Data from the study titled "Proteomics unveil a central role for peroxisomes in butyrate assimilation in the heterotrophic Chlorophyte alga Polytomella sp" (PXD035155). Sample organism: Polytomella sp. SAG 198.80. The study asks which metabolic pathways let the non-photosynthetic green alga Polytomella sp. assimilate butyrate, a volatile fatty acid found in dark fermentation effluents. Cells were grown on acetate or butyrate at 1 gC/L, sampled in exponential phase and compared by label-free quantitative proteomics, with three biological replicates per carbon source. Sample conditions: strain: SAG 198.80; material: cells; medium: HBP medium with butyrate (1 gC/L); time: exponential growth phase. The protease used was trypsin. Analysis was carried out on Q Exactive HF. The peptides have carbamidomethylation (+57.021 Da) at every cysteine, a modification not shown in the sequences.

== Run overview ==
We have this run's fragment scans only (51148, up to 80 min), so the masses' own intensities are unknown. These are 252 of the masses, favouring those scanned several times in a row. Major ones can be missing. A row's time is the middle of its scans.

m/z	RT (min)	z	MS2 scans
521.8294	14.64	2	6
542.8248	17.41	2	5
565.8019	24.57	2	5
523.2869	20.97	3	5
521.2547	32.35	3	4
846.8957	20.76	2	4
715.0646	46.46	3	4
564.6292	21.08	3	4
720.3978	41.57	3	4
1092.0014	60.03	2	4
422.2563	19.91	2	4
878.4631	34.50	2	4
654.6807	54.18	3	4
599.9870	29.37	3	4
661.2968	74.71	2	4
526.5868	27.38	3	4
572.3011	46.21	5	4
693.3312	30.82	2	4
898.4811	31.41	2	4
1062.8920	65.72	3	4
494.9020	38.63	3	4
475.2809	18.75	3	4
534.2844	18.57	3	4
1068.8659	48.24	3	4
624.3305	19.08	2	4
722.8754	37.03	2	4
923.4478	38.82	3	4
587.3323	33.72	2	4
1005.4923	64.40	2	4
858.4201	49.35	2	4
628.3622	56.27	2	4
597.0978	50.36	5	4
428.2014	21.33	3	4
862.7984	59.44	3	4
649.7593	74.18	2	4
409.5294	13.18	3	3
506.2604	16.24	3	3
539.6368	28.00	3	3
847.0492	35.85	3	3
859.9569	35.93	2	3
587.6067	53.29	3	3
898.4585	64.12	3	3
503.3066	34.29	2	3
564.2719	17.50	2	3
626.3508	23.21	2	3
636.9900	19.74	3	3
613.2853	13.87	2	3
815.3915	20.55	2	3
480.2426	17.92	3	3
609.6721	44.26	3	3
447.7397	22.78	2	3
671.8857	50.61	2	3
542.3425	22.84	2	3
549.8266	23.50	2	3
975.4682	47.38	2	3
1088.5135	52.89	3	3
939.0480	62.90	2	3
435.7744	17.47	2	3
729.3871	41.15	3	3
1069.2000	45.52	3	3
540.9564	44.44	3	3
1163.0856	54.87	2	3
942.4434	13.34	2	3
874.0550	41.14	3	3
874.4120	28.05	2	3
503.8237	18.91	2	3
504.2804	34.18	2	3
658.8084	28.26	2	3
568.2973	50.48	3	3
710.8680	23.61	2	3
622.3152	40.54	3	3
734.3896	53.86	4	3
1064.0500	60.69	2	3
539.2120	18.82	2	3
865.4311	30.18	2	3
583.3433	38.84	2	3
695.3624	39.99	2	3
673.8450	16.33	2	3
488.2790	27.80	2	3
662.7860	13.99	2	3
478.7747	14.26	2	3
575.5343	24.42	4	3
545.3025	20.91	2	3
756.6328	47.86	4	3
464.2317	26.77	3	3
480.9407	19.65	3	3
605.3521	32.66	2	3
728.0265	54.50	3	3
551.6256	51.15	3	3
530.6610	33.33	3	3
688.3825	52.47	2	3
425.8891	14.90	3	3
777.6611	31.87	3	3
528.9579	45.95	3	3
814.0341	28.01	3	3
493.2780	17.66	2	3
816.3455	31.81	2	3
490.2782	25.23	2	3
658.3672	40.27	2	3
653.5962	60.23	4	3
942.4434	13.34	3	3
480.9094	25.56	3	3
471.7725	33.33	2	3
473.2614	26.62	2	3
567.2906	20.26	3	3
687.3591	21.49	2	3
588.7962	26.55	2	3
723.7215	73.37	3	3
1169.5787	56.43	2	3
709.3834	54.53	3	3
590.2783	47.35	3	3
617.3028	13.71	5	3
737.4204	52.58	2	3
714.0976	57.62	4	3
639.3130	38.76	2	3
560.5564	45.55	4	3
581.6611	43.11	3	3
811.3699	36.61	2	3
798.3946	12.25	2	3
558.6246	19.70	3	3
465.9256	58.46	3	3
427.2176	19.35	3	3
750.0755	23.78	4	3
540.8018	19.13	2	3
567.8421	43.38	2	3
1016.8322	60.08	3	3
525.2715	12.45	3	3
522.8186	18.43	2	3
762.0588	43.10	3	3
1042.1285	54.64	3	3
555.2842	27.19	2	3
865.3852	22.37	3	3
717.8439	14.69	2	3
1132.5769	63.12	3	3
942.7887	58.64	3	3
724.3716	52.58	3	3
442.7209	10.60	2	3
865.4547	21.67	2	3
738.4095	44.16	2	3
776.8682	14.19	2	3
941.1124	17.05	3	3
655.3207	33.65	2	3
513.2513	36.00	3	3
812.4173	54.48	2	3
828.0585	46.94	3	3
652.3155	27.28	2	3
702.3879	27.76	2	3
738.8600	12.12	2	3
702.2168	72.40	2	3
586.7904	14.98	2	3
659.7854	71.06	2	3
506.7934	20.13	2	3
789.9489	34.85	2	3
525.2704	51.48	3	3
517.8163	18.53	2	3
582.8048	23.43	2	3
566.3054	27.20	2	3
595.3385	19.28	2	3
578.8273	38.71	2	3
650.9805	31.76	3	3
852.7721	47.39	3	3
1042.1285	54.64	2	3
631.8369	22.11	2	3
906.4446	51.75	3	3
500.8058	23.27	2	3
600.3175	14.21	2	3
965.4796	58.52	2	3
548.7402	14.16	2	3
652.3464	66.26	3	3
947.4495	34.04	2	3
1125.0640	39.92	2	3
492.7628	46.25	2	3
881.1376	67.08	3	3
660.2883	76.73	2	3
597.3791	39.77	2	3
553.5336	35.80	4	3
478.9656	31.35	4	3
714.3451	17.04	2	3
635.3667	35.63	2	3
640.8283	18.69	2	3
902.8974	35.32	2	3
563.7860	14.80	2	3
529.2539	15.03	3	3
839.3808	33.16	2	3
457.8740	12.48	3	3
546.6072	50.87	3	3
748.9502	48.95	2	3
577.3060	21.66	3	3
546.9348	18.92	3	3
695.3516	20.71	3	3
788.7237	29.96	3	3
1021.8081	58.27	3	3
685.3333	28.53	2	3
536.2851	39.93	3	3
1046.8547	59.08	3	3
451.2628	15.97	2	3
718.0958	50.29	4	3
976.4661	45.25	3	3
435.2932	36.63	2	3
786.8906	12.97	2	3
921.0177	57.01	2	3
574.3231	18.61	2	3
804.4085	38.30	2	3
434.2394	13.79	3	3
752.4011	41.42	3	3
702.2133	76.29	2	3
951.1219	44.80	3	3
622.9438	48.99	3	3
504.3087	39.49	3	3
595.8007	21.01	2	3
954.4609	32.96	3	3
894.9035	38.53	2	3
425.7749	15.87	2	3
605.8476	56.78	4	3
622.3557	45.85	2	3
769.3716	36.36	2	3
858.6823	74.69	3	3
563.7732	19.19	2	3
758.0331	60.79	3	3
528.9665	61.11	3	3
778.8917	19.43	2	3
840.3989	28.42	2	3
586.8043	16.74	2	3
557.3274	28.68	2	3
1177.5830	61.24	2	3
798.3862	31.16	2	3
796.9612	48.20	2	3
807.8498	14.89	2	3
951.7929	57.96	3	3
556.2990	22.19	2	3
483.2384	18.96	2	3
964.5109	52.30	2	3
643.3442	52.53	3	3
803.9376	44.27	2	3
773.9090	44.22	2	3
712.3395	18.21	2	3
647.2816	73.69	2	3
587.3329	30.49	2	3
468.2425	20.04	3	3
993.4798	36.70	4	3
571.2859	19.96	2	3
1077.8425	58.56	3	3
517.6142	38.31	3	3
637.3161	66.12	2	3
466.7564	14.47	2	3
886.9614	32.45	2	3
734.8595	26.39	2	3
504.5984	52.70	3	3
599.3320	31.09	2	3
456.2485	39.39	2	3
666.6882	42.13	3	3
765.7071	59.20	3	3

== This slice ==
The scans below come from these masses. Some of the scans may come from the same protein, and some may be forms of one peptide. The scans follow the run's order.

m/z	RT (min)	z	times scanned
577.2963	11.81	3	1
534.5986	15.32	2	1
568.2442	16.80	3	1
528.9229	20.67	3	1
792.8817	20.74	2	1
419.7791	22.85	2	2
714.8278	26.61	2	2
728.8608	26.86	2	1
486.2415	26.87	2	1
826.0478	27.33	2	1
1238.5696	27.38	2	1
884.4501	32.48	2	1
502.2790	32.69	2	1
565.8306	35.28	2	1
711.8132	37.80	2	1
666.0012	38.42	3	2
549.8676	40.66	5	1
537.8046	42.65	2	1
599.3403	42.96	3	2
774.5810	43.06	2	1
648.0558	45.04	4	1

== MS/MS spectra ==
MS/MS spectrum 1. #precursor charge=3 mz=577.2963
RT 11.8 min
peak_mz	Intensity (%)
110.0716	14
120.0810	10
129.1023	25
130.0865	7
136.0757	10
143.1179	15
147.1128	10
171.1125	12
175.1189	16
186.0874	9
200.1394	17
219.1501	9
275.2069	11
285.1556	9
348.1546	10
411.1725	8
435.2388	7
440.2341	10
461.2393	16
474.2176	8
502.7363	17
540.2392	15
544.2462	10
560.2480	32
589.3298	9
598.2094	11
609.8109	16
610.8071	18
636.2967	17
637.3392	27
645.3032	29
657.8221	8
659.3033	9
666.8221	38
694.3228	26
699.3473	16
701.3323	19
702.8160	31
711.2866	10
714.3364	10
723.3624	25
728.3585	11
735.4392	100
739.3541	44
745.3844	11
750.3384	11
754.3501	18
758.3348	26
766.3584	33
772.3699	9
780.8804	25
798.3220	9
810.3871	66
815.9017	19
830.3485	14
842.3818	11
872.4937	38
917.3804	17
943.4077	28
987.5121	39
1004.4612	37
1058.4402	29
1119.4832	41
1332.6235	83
Peaks accounted for:
mz,ion
735.4392,y6
1332.6235,y11
987.5121,y8
872.4937,y7
666.8221,y11^2
723.3624,y12^2
129.1023,y1-H2O
815.9017,y14^2
461.2393,internal PSYL
143.1179,a2
110.0716,immonium H
171.1125,b2
275.2069,y2
147.1128,y1
348.1546,internal PSY
136.0757,immonium Y
285.1556,b3
589.3298,internal PSYLK
657.8221,y11-H2O^2
130.0865,y1-NH3
Interpretation: VANLDTEDHPSYLKK, firm, 99%
Protein: CRAL-TRIO domain-containing protein (PPAR00522_LOCUS21386, A0A7S0VKZ0, Polytomella parva)

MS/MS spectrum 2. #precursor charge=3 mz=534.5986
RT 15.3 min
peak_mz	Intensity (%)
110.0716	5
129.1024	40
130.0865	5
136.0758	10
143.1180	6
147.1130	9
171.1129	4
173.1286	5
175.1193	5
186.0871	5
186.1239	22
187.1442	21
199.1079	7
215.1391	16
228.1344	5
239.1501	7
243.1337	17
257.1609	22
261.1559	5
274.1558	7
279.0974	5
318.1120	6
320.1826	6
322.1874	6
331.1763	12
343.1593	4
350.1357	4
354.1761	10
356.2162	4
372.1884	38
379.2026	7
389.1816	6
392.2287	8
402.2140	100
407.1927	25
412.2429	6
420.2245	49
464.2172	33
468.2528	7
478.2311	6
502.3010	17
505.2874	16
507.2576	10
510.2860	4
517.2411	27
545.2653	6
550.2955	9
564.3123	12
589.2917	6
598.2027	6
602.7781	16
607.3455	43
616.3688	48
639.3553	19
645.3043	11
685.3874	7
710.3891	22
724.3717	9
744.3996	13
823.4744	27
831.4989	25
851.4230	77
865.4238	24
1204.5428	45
Compared with scan 1, the neutral mass is about 128.09 Da lighter. Shared peaks include that scan's b2 and y1. Moved by the same mass, divided by the ion's charge: scan 1's y6 to 607.3455 (y5 here), y7 to 744.3996 (y6 here), y11 to 1204.5428 (y10 here), y11^2 to 602.7781 (y10^2 here).
Peaks accounted for:
mz,ion
1204.5428,y10
607.3455,y5
129.1024,y1-H2O
257.1609,a3
602.7781,y10^2
744.3996,y6
136.0758,immonium Y
147.1130,y1
143.1180,a2
545.2653,y9^2
130.0865,y1-NH3
110.0716,immonium H
171.1129,b2
Interpretation: VANLDTEDHPSYLK, firm, 99%
Protein: CRAL-TRIO domain-containing protein (PPAR00522_LOCUS21386, A0A7S0VKZ0, Polytomella parva)

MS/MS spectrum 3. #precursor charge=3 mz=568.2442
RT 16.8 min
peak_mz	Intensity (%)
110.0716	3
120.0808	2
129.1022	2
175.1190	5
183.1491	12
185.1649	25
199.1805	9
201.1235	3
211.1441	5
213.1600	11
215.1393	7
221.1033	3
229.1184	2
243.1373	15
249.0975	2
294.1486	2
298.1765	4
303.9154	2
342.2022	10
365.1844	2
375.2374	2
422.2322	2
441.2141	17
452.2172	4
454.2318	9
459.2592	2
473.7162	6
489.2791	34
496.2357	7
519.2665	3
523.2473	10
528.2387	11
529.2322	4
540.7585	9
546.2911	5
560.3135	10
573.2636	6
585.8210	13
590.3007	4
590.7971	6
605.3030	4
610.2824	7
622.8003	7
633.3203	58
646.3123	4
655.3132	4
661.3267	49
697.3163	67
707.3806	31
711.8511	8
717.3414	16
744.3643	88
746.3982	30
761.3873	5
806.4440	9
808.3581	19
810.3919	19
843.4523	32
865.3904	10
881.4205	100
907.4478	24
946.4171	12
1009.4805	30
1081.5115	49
Peaks accounted for: no ion series assigned
Interpretation: unidentified

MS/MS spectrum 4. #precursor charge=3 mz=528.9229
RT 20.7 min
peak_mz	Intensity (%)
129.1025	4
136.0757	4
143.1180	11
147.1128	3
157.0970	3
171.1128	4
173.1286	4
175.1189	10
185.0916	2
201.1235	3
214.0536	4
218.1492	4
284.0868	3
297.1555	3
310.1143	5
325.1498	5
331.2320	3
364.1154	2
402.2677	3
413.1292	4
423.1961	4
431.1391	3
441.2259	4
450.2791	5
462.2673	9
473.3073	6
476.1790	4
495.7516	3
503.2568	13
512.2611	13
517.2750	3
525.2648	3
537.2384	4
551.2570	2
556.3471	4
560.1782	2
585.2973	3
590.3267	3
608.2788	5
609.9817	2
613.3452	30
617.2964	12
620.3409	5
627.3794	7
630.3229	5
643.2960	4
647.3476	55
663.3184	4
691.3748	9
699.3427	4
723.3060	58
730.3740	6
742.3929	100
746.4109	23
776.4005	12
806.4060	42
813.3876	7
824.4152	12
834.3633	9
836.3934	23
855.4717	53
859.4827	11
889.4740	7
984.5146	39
Peaks accounted for:
mz,ion
742.3929,y5
855.4717,y6
984.5146,y7
613.3452,y4
143.1180,a2
175.1189,y1
450.2791,y3
136.0757,immonium Y
171.1128,b2
431.1391,internal EGDE
Interpretation: AVEGDEEIEYFKR, firm, 99%
Protein: XRRM domain-containing protein (PPAR00522_LOCUS3562, A0A6U0U6J6, Polytomella parva)

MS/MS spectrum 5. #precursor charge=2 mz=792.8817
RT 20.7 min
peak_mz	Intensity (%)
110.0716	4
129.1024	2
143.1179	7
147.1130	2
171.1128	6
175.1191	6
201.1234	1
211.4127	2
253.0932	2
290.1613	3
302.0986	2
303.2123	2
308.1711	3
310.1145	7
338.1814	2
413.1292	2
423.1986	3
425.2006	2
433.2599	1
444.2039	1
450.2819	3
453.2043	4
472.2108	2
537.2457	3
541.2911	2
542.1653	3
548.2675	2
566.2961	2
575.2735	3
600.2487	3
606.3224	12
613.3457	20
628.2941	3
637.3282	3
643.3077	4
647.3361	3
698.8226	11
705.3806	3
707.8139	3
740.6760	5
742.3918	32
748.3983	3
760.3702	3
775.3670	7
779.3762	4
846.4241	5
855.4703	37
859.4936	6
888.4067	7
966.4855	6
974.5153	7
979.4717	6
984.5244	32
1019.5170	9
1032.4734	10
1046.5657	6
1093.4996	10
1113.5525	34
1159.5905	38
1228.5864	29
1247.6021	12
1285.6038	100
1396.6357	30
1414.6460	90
The same neutral mass as scan 4, in a different charge state and at about the same time. Recurring here: that scan's b2, y1, y3, y4, y5, y6 and y7.
Peaks accounted for:
mz,ion
1285.6038,y10
1414.6460,y11
855.4703,y6
1113.5525,y8
742.3918,y5
984.5244,y7
1396.6357,y11-H2O
1228.5864,y9
613.3457,y4
698.8226,y11-H2O^2
143.1179,a2
171.1128,b2
175.1191,y1
643.3077,y10^2
450.2819,y3
302.0986,internal EGD
303.2123,y2
433.2599,y3-NH3
Interpretation: AVEGDEEIEYFKR, firm, 99%
Protein: XRRM domain-containing protein (PPAR00522_LOCUS3562, A0A6U0U6J6, Polytomella parva)

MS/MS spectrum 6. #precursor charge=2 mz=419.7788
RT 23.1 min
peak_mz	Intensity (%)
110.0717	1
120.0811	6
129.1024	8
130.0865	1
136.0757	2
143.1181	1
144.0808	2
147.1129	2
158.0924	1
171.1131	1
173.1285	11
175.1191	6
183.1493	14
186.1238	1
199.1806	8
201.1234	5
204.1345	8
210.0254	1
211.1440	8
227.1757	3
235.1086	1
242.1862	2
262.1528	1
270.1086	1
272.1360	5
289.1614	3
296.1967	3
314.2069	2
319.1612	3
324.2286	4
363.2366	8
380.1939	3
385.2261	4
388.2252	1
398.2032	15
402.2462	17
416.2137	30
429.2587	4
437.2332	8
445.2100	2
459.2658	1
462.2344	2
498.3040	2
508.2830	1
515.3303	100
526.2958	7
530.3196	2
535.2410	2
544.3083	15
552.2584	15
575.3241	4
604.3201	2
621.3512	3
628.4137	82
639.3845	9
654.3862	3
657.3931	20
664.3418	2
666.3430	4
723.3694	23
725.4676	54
Peaks accounted for:
mz,ion
515.3303,y4
628.4137,y5
725.4676,y6
402.2462,y3
183.1493,a2
363.2366,y6^2
211.1440,b2
199.1806,internal II-CO
175.1191,y1
272.1360,y2-NH3
324.2286,b3
289.1614,y2
227.1757,internal II
498.3040,y4-NH3
158.0924,y1-NH3
Interpretation: IPIIINR, firm, 99%
Protein: Uncharacterized protein (PPAR00522_LOCUS695, A0A7S0UMR7, Polytomella parva)

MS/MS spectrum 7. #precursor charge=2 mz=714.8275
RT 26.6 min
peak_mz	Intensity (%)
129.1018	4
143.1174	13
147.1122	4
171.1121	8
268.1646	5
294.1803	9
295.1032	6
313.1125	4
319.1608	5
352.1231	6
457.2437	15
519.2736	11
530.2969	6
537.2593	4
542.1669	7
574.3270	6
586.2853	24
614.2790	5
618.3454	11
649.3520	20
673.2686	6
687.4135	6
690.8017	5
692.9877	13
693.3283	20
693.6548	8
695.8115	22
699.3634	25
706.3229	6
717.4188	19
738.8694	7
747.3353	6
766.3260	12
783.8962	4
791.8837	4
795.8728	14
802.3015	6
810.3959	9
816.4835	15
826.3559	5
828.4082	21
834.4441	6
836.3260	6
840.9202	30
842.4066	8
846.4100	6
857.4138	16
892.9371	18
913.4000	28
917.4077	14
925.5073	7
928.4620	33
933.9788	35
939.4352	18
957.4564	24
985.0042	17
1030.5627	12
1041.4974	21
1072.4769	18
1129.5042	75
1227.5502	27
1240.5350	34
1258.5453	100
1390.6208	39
Relative to scan 4, the neutral mass is about 156.11 Da lighter. The peaks in common include that scan's b2. Shifted by that mass: scan 4's y3 to 294.1803 (y2 here), y4 to 457.2437 (y3 here), y5 to 586.2853 (y4 here), y6 to 699.3634 (y5 here), y7 to 828.4082 (y6 here).
Peaks accounted for:
mz,ion
1258.5453,y10
1129.5042,y9
1240.5350,y10-H2O
699.3634,y5
957.4564,y7
586.2853,y4
828.4082,y6
939.4352,y7-H2O
1072.4769,y8
457.2437,y3
143.1174,a2
810.3959,y6-H2O
294.1803,y2
171.1121,b2
147.1122,y1
129.1018,y1-H2O
Interpretation: AVEGDEEIEYFK, firm, 99%
Protein: XRRM domain-containing protein (PPAR00522_LOCUS3562, A0A6U0U6J6, Polytomella parva)

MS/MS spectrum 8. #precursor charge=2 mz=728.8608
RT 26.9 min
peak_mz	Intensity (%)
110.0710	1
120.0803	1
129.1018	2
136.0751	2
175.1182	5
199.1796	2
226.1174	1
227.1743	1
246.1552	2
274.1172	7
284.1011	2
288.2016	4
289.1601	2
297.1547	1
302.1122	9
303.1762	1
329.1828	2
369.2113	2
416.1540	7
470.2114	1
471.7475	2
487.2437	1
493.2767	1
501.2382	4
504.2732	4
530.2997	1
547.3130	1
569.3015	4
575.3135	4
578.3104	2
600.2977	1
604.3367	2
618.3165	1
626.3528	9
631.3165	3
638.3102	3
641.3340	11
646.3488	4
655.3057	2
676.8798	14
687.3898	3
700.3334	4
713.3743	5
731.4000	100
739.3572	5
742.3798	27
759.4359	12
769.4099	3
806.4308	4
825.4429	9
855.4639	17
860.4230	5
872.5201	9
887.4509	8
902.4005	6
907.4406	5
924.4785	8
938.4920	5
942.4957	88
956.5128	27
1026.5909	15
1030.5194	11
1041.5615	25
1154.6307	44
Peaks accounted for:
mz,ion
942.4957,y8
742.3798,y6
1041.5615,y9
855.4639,y7
641.3340,y5
302.1122,b2
924.4785,y8-H2O
416.1540,b3
274.1172,a2
175.1182,y1
504.2732,y4
288.2016,y2
569.3015,y10-H2O^2
578.3104,y10^2
284.1011,b2-H2O
471.7475,y8^2
487.2437,y4-NH3
110.0710,immonium H
Interpretation: DWNVSLTHSELR, firm, 99%
Protein: Uncharacterized protein (PPAR00522_LOCUS16420, A0A7S0YQU5, Polytomella parva)

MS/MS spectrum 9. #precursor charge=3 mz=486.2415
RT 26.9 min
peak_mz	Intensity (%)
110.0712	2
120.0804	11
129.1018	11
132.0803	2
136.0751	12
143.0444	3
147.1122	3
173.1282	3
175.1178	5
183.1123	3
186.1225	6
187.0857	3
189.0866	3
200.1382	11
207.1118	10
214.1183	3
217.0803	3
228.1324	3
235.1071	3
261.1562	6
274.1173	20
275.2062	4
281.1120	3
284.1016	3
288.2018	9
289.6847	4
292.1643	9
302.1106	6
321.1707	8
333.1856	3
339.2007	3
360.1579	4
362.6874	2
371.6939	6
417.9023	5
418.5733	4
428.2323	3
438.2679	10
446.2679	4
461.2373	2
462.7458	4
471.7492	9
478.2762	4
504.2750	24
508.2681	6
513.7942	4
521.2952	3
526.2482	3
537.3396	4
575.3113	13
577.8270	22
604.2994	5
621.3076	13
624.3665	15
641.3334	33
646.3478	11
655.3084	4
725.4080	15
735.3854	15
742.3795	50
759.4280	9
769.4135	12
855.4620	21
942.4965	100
Same neutral mass as scan 8, in a different charge state and at about the same time. The peaks in common include scan 8's y1, y2, y4, y5, y6, y7, y8 and y8^2.
Peaks accounted for:
mz,ion
942.4965,y8
742.3795,y6
641.3334,y5
504.2750,y4
855.4620,y7
274.1173,a2
471.7492,y8^2
288.2018,y2
321.1707,y5^2
186.1225,internal NV-CO
371.6939,y6^2
302.1106,b2
175.1178,y1
462.7458,y8-H2O^2
428.2323,y7^2
189.0866,internal SE-CO
217.0803,internal SE
284.1016,b2-H2O
214.1183,internal NV
362.6874,y6-H2O^2
110.0712,immonium H
Interpretation: DWNVSLTHSELR, firm, 99%
Protein: Uncharacterized protein (PPAR00522_LOCUS16420, A0A7S0YQU5, Polytomella parva)

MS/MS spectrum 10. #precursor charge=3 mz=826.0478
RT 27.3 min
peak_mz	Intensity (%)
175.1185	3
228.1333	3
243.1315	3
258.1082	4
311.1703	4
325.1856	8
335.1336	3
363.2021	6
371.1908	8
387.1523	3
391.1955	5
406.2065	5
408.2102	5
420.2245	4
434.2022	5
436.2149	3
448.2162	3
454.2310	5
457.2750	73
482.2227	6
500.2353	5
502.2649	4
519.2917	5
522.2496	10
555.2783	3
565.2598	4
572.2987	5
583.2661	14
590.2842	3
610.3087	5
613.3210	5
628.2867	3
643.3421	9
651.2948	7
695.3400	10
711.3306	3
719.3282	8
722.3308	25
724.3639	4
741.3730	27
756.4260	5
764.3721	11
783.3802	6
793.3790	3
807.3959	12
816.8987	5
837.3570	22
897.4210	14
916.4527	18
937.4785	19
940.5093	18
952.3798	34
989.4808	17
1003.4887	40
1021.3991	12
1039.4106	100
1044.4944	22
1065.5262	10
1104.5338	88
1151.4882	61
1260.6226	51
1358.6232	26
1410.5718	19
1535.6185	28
Peaks accounted for:
mz,ion
1039.4106,y10
952.3798,y9
741.3730,b7
722.3308,y7
837.3570,y8
1410.5718,y13
583.2661,internal PVQEE
1021.3991,y10-H2O
522.2496,y5
325.1856,internal QPV
371.1908,b4
651.2948,y6
408.2102,y4
500.2353,internal QEEI
454.2310,internal EQPV
613.3210,b6
258.1082,internal EGA
387.1523,internal QEE
243.1315,b2
Interpretation: LEGALEQPVQEEISDDAENSSSK via the M+1 peak, good, 90% or LEGALEQPVQ[+0.9840]EEISDDAENSSSK, speculative, 5%
Protein: Uncharacterized protein (PPAR00522_LOCUS16420, A0A7S0YQU5, Polytomella parva)

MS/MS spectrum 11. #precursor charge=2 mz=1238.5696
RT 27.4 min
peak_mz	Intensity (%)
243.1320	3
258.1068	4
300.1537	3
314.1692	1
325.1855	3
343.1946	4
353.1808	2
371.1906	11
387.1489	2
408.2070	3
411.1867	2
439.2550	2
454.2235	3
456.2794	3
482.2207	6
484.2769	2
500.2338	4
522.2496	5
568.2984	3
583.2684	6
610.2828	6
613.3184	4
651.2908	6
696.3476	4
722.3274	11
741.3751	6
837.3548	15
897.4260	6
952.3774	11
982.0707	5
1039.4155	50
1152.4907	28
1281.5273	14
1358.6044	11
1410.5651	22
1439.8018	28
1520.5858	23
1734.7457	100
Peaks accounted for:
mz,ion
1734.7457,y16
1039.4155,y10
1152.4907,y11
1410.5651,y13
837.3548,y8
1281.5273,y12
371.1906,b4
952.3774,y9
722.3274,y7
651.2908,y6
583.2684,internal PVQEE
741.3751,b7
522.2496,y5
500.2338,internal QEEI
613.3184,b6
258.1068,internal EQ
696.3476,internal PVQEEI
343.1946,a4
300.1537,b3
325.1855,internal QPV
243.1320,b2
456.2794,a5
454.2235,internal EQPV
408.2070,y4
353.1808,b4-H2O
484.2769,b5
387.1489,internal QEE
314.1692,internal ALE
Interpretation: LEGALEQPVQEEISDDAENSSSK via the M+1 peak, firm, 99%
Protein: Uncharacterized protein (PPAR00522_LOCUS16420, A0A7S0YQU5, Polytomella parva)

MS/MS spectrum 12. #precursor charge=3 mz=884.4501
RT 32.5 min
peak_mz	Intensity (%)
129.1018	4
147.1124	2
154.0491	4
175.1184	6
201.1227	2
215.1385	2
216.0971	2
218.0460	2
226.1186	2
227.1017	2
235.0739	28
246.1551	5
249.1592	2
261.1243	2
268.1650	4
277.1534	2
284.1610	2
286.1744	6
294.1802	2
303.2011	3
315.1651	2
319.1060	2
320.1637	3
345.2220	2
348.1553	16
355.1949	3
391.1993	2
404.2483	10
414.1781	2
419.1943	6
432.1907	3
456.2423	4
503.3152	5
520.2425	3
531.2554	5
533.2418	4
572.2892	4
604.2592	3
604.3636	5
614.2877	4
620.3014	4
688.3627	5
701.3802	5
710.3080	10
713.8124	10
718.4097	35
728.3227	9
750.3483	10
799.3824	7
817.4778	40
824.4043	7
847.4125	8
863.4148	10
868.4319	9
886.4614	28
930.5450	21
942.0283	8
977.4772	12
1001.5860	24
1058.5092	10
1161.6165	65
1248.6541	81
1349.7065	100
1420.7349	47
Peaks accounted for: no ion series assigned
Interpretation: unknown
Part of the spectrum fits: SM[+15.9949]IATSCALVNTVTGVK, charge 2, m/z 884.45; its peaks: y1 147.1124, b2 235.0739, y3 303.2011, y4 404.2483, b4 419.1943, y5 503.3152, b5 520.2425, y6 604.3636, y7 718.4097, y8 817.4778, y12 1248.6541, y13 1349.7065

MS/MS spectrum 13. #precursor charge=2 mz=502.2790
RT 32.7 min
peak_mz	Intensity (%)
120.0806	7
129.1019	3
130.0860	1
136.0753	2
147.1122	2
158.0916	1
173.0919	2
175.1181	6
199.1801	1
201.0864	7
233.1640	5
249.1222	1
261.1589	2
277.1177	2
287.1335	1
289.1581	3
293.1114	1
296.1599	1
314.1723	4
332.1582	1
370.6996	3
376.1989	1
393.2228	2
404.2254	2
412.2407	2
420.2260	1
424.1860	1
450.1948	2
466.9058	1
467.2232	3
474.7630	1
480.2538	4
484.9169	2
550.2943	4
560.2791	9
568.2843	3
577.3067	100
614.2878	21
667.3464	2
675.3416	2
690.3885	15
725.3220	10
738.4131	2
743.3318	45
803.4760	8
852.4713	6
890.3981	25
Peaks accounted for:
mz,ion
577.3067,y5
690.3885,y6
560.2791,y5-NH3
803.4760,y7
201.0864,b2
120.0806,immonium F
175.1181,y1
480.2538,y4
314.1723,b3
289.1581,y5^2
173.0919,a2
393.2228,y3
296.1599,b3-H2O
376.1989,y3-NH3
158.0916,y1-NH3
332.1582,internal PSF
Interpretation: EALIPSFAR, firm, 99%
Protein: Uncharacterized protein (PPAR00522_LOCUS695, A0A7S0UMR7, Polytomella parva)
Looks chimeric with: LFEFYER, charge 2, m/z 502.25; its peaks: b2 261.1589, y3 467.2232, y4 614.2878, y5 743.3318, y6 890.3981

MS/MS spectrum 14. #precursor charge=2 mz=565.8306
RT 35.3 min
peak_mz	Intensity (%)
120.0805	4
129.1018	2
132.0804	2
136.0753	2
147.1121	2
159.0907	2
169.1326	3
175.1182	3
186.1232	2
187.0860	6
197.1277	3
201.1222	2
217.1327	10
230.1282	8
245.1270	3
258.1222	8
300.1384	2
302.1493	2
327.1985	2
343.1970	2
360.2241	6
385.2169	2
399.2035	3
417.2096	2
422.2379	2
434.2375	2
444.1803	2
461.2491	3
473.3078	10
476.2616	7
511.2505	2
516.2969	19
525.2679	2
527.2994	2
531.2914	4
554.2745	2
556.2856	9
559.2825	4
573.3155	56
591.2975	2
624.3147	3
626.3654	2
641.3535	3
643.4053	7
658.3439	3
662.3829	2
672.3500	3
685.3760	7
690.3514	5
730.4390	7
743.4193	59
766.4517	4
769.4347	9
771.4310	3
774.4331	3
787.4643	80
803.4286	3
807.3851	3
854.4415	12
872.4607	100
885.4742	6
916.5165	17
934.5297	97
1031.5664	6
Peaks accounted for:
mz,ion
934.5297,y9
787.4643,y8
516.2969,y10^2
916.5165,y9-H2O
217.1327,internal PF-CO
473.3078,y4
643.4053,y6
730.4390,y7
885.4742,b9
1031.5664,y10
360.2241,y3
120.0805,immonium F
559.2825,internal PFGSGI
169.1326,a2
658.3439,b7
771.4310,b8
197.1277,b2
245.1270,internal PF
343.1970,y3-NH3
302.1493,internal PFG
147.1121,y1
327.1985,internal LNV
129.1018,y1-H2O
Interpretation: VPFGSGILNVK, firm, 99%
Protein: CRAL-TRIO domain-containing protein (PPAR00522_LOCUS21386, A0A7S0VKZ0, Polytomella parva)
Looks chimeric with: AWEGLPMAVR, charge 2, m/z 565.29; its peaks: y1 175.1182, b2 258.1222, y4 476.2616, y5 573.3155, y7 743.4193, y8 872.4607

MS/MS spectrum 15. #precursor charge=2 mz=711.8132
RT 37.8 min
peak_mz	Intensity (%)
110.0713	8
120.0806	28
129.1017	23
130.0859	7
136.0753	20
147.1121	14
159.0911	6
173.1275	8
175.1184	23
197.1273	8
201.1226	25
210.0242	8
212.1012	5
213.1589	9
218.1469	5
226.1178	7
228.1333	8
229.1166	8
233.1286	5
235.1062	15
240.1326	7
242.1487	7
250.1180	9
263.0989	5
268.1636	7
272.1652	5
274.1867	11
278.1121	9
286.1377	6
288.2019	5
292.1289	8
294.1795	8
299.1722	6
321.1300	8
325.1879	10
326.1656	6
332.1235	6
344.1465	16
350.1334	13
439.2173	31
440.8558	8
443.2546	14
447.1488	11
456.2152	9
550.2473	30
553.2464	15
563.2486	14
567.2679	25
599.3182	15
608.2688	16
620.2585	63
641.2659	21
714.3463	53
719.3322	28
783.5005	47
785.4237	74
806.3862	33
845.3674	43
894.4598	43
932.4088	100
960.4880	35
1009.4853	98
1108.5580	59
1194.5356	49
Peaks accounted for:
mz,ion
932.4088,y7
714.3463,y5
1194.5356,y9
439.2173,y3
550.2473,y4-NH3
120.0806,immonium F
567.2679,y4
201.1226,a2
129.1017,y1-H2O
136.0753,immonium Y
344.1465,b3
147.1121,y1
350.1334,internal DFS
229.1166,b2
130.0859,y1-NH3
332.1235,internal DFS-H2O
Interpretation: IDDFSMFQYEK, firm, 99%
Protein: Uncharacterized protein (PPAR00522_LOCUS695, A0A7S0UMR7, Polytomella parva)

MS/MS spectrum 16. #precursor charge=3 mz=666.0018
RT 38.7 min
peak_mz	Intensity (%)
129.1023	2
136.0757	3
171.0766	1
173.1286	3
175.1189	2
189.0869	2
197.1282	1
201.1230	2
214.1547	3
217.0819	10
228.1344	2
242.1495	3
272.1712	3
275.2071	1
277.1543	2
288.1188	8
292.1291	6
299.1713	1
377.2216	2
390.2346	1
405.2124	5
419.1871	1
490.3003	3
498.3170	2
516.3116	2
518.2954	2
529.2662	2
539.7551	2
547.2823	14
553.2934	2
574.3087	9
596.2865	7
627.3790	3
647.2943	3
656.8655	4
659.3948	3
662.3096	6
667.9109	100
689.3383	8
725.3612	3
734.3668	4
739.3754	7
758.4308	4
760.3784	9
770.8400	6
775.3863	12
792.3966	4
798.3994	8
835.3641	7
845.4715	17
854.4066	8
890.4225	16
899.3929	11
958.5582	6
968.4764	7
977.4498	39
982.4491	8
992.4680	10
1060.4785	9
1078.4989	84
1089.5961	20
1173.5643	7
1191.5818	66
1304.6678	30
Peaks accounted for: no ion series assigned
Interpretation: no reliable match

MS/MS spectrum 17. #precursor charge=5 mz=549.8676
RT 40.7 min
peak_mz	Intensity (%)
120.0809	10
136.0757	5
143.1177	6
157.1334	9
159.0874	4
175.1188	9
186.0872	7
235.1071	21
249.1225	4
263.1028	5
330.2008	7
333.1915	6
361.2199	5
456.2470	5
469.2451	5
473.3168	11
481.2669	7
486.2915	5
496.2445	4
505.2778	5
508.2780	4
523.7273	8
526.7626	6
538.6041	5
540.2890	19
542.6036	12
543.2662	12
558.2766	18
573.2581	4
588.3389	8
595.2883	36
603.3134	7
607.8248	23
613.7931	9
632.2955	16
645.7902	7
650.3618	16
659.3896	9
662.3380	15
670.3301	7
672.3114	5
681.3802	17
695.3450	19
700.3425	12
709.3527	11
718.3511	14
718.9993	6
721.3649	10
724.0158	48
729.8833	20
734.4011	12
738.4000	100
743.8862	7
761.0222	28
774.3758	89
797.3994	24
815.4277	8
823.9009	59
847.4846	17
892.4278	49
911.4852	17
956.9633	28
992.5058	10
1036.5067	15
Peaks accounted for:
mz,ion
774.3758,y13^2
823.9009,y14^2
892.4278,y15^2
724.0158,y19^3
595.2883,y10^2
956.9633,y16^2
700.3425,y12-NH3^2
120.0809,immonium F
157.1334,a2
175.1188,y1
659.3896,y6
330.2008,y6^2
526.7626,y9^2
469.2451,y8^2
136.0757,immonium Y
Interpretation: ALDFESGIEHVMQVHDYDGASLRR, good, 90%
Protein: CRAL-TRIO domain-containing protein (PPAR00522_LOCUS21386, A0A7S0VKZ0, Polytomella parva)

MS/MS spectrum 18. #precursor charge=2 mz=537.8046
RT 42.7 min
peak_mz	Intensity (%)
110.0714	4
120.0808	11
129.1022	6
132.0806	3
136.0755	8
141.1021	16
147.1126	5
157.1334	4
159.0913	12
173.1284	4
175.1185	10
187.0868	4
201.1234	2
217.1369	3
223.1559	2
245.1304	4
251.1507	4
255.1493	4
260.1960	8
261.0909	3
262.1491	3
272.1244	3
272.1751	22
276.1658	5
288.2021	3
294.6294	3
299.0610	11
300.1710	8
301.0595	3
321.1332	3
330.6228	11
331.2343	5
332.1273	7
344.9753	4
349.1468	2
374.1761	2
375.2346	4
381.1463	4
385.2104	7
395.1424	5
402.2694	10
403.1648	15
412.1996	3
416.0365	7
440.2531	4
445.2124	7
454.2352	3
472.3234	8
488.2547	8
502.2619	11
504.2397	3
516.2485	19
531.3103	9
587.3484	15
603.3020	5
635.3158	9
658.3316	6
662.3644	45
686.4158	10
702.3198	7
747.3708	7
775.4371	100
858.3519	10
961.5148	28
Peaks accounted for:
mz,ion
775.4371,y7
961.5148,y8
272.1751,a2
403.1648,internal MEAA
159.0913,immonium W
402.2694,y4
531.3103,y5
300.1710,b2
260.1960,y2
445.2124,internal LMEA
332.1273,internal MEA
385.2104,internal EAAI
129.1022,y1-H2O
331.2343,y3
147.1126,y1
245.1304,internal LM
272.1244,internal EAA
261.0909,internal ME
217.1369,internal LM-CO
374.1761,internal LME
Interpretation: IWLMEAAIK, firm, 99%
Protein: CRAL-TRIO domain-containing protein (PPAR00522_LOCUS21386, A0A7S0VKZ0, Polytomella parva)

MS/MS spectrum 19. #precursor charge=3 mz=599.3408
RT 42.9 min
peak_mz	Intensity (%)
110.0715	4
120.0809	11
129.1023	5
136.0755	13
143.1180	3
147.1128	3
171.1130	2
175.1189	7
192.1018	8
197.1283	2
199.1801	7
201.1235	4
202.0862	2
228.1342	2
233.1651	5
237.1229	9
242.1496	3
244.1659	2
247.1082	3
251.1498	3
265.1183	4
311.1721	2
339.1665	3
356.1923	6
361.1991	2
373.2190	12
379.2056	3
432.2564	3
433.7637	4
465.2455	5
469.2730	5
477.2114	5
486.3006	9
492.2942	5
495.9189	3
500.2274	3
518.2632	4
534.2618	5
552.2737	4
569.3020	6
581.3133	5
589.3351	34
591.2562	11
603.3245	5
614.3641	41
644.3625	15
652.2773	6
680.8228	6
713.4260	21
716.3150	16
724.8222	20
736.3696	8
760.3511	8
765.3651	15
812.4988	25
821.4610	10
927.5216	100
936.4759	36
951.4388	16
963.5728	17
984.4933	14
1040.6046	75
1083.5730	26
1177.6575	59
Peaks accounted for:
mz,ion
927.5216,y8
1040.6046,y9
1177.6575,y10
614.3641,y5
589.3351,y10^2
1083.5730,b9
812.4988,y7
713.4260,y6
644.3625,y11-H2O^2
136.0755,immonium Y
373.2190,y3
486.3006,y4
237.1229,a2
175.1189,y1
356.1923,y3-NH3
492.2942,internal LLQH
469.2730,y4-NH3
465.2455,internal HLDV
265.1183,b2
110.0715,immonium H
379.2056,internal LQH
247.1082,b2-H2O
251.1498,internal HL
242.1496,internal LQ
228.1342,internal VQ
Interpretation: YTLLQHLDVVQLPTR, firm, 99%
Protein: CRAL-TRIO domain-containing protein (PPAR00522_LOCUS21386, A0A7S0VKZ0, Polytomella parva)

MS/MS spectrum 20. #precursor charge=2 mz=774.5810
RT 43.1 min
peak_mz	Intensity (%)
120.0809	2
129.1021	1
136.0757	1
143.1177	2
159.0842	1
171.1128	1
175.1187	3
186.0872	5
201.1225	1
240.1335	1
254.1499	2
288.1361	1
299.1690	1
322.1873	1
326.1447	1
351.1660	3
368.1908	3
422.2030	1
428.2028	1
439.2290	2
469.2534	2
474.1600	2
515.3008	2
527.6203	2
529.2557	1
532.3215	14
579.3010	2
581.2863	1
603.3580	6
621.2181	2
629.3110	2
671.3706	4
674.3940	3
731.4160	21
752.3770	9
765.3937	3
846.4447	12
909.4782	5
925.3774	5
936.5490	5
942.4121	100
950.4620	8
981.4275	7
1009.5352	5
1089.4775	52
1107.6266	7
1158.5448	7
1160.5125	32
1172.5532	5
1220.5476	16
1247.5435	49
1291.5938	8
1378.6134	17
Peaks accounted for: no ion series assigned
Interpretation: no peptide assigned

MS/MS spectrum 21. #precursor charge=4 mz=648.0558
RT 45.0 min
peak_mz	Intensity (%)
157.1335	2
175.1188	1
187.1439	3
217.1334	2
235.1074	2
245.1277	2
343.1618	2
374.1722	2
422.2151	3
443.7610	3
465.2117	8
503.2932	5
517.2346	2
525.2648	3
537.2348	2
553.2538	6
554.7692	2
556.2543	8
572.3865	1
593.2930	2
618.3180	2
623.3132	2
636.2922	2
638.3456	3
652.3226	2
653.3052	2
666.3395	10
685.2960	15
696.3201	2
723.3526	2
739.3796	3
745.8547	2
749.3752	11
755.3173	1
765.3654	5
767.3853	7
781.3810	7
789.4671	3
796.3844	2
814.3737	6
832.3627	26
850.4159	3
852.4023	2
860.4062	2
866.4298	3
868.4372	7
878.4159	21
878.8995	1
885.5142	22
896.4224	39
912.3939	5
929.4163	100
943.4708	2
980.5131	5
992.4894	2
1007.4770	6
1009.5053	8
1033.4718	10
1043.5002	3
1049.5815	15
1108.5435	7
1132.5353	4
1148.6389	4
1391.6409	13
Relative to scan 17, this peptide measures about 156.11 Da lighter. Recurring here: that scan's y1. Moved by the same mass, divided by the ion's charge: scan 17's y6 to 503.2932 (y5 here), y10^2 to 517.2346 (y9^2 here), y13^2 to 696.3201 (y12^2 here), y14^2 to 745.8547 (y13^2 here), y15^2 to 814.3737 (y14^2 here).
Peaks accounted for:
mz,ion
896.4224,y8
1391.6409,y12
1033.4718,y9
781.3810,y7
814.3737,y14^2
1007.4770,y18^2
503.2932,y5
1132.5353,y10
745.8547,y13^2
517.2346,y9^2
157.1335,a2
696.3201,y12^2
618.3180,y6
878.8995,y15^2
175.1188,y1
Interpretation: ALDFESGIEHVMQVHDYDGASLR, firm, 99%
Protein: CRAL-TRIO domain-containing protein (PPAR00522_LOCUS21386, A0A7S0VKZ0, Polytomella parva)

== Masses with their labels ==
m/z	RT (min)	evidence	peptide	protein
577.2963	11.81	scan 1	VANLDTEDHPSYLKK	CRAL-TRIO domain-containing protein (A0A7S0VKZ0)
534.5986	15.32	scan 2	VANLDTEDHPSYLK	CRAL-TRIO domain-containing protein (A0A7S0VKZ0)
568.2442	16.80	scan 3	no label	-
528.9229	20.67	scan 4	AVEGDEEIEYFKR	XRRM domain-containing protein (A0A6U0U6J6)
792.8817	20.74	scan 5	AVEGDEEIEYFKR	XRRM domain-containing protein (A0A6U0U6J6)
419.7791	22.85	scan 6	IPIIINR	Uncharacterized protein (A0A7S0UMR7)
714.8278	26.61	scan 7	AVEGDEEIEYFK	XRRM domain-containing protein (A0A6U0U6J6)
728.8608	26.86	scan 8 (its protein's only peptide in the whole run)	DWNVSLTHSELR	Uncharacterized protein (A0A7S0YQU5) (rests on one peptide)
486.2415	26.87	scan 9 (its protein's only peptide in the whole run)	DWNVSLTHSELR	Uncharacterized protein (A0A7S0YQU5) (rests on one peptide)
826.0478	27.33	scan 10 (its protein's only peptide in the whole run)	LEGALEQPVQEEISDDAENSSSK via the M+1 peak	Uncharacterized protein (A0A7S0YQU5) (rests on one peptide)
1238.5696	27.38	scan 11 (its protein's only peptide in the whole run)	LEGALEQPVQEEISDDAENSSSK via the M+1 peak	Uncharacterized protein (A0A7S0YQU5) (rests on one peptide)
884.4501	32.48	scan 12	no label	-
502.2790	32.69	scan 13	EALIPSFAR	Uncharacterized protein (A0A7S0UMR7)
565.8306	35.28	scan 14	VPFGSGILNVK	CRAL-TRIO domain-containing protein (A0A7S0VKZ0)
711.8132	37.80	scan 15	IDDFSMFQYEK	Uncharacterized protein (A0A7S0UMR7)
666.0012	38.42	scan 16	no label	-
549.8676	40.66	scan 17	ALDFESGIEHVMQVHDYDGASLRR	CRAL-TRIO domain-containing protein (A0A7S0VKZ0)
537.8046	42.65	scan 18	IWLMEAAIK	CRAL-TRIO domain-containing protein (A0A7S0VKZ0)
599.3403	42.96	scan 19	YTLLQHLDVVQLPTR	CRAL-TRIO domain-containing protein (A0A7S0VKZ0)
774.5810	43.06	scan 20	no label	-
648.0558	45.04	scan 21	ALDFESGIEHVMQVHDYDGASLR	CRAL-TRIO domain-containing protein (A0A7S0VKZ0)

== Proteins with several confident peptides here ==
- Scans 1, 2, 14, 17, 18, 19 and 21: 7 peptides of CRAL-TRIO domain-containing protein (PPAR00522_LOCUS21386, A0A7S0VKZ0, Polytomella parva). These scans cover residues 99-113, 155-187, 251-265 and 380-390 of its 421 residues.
- Scans 4, 5 and 7: 2 peptides of XRRM domain-containing protein (PPAR00522_LOCUS3562, A0A6U0U6J6, Polytomella parva). These scans cover residues 90-102 of its 156 residues.
- Scans 6, 13 and 15: 3 peptides of Uncharacterized protein (PPAR00522_LOCUS695, A0A7S0UMR7, Polytomella parva). These scans cover residues 60-68, 231-237 and 239-249 of its 257 residues.
- Scans 8, 9, 10 and 11: 2 peptides of Uncharacterized protein (PPAR00522_LOCUS16420, A0A7S0YQU5, Polytomella parva). These scans cover residues 72-94 and 164-175 of its 310 residues.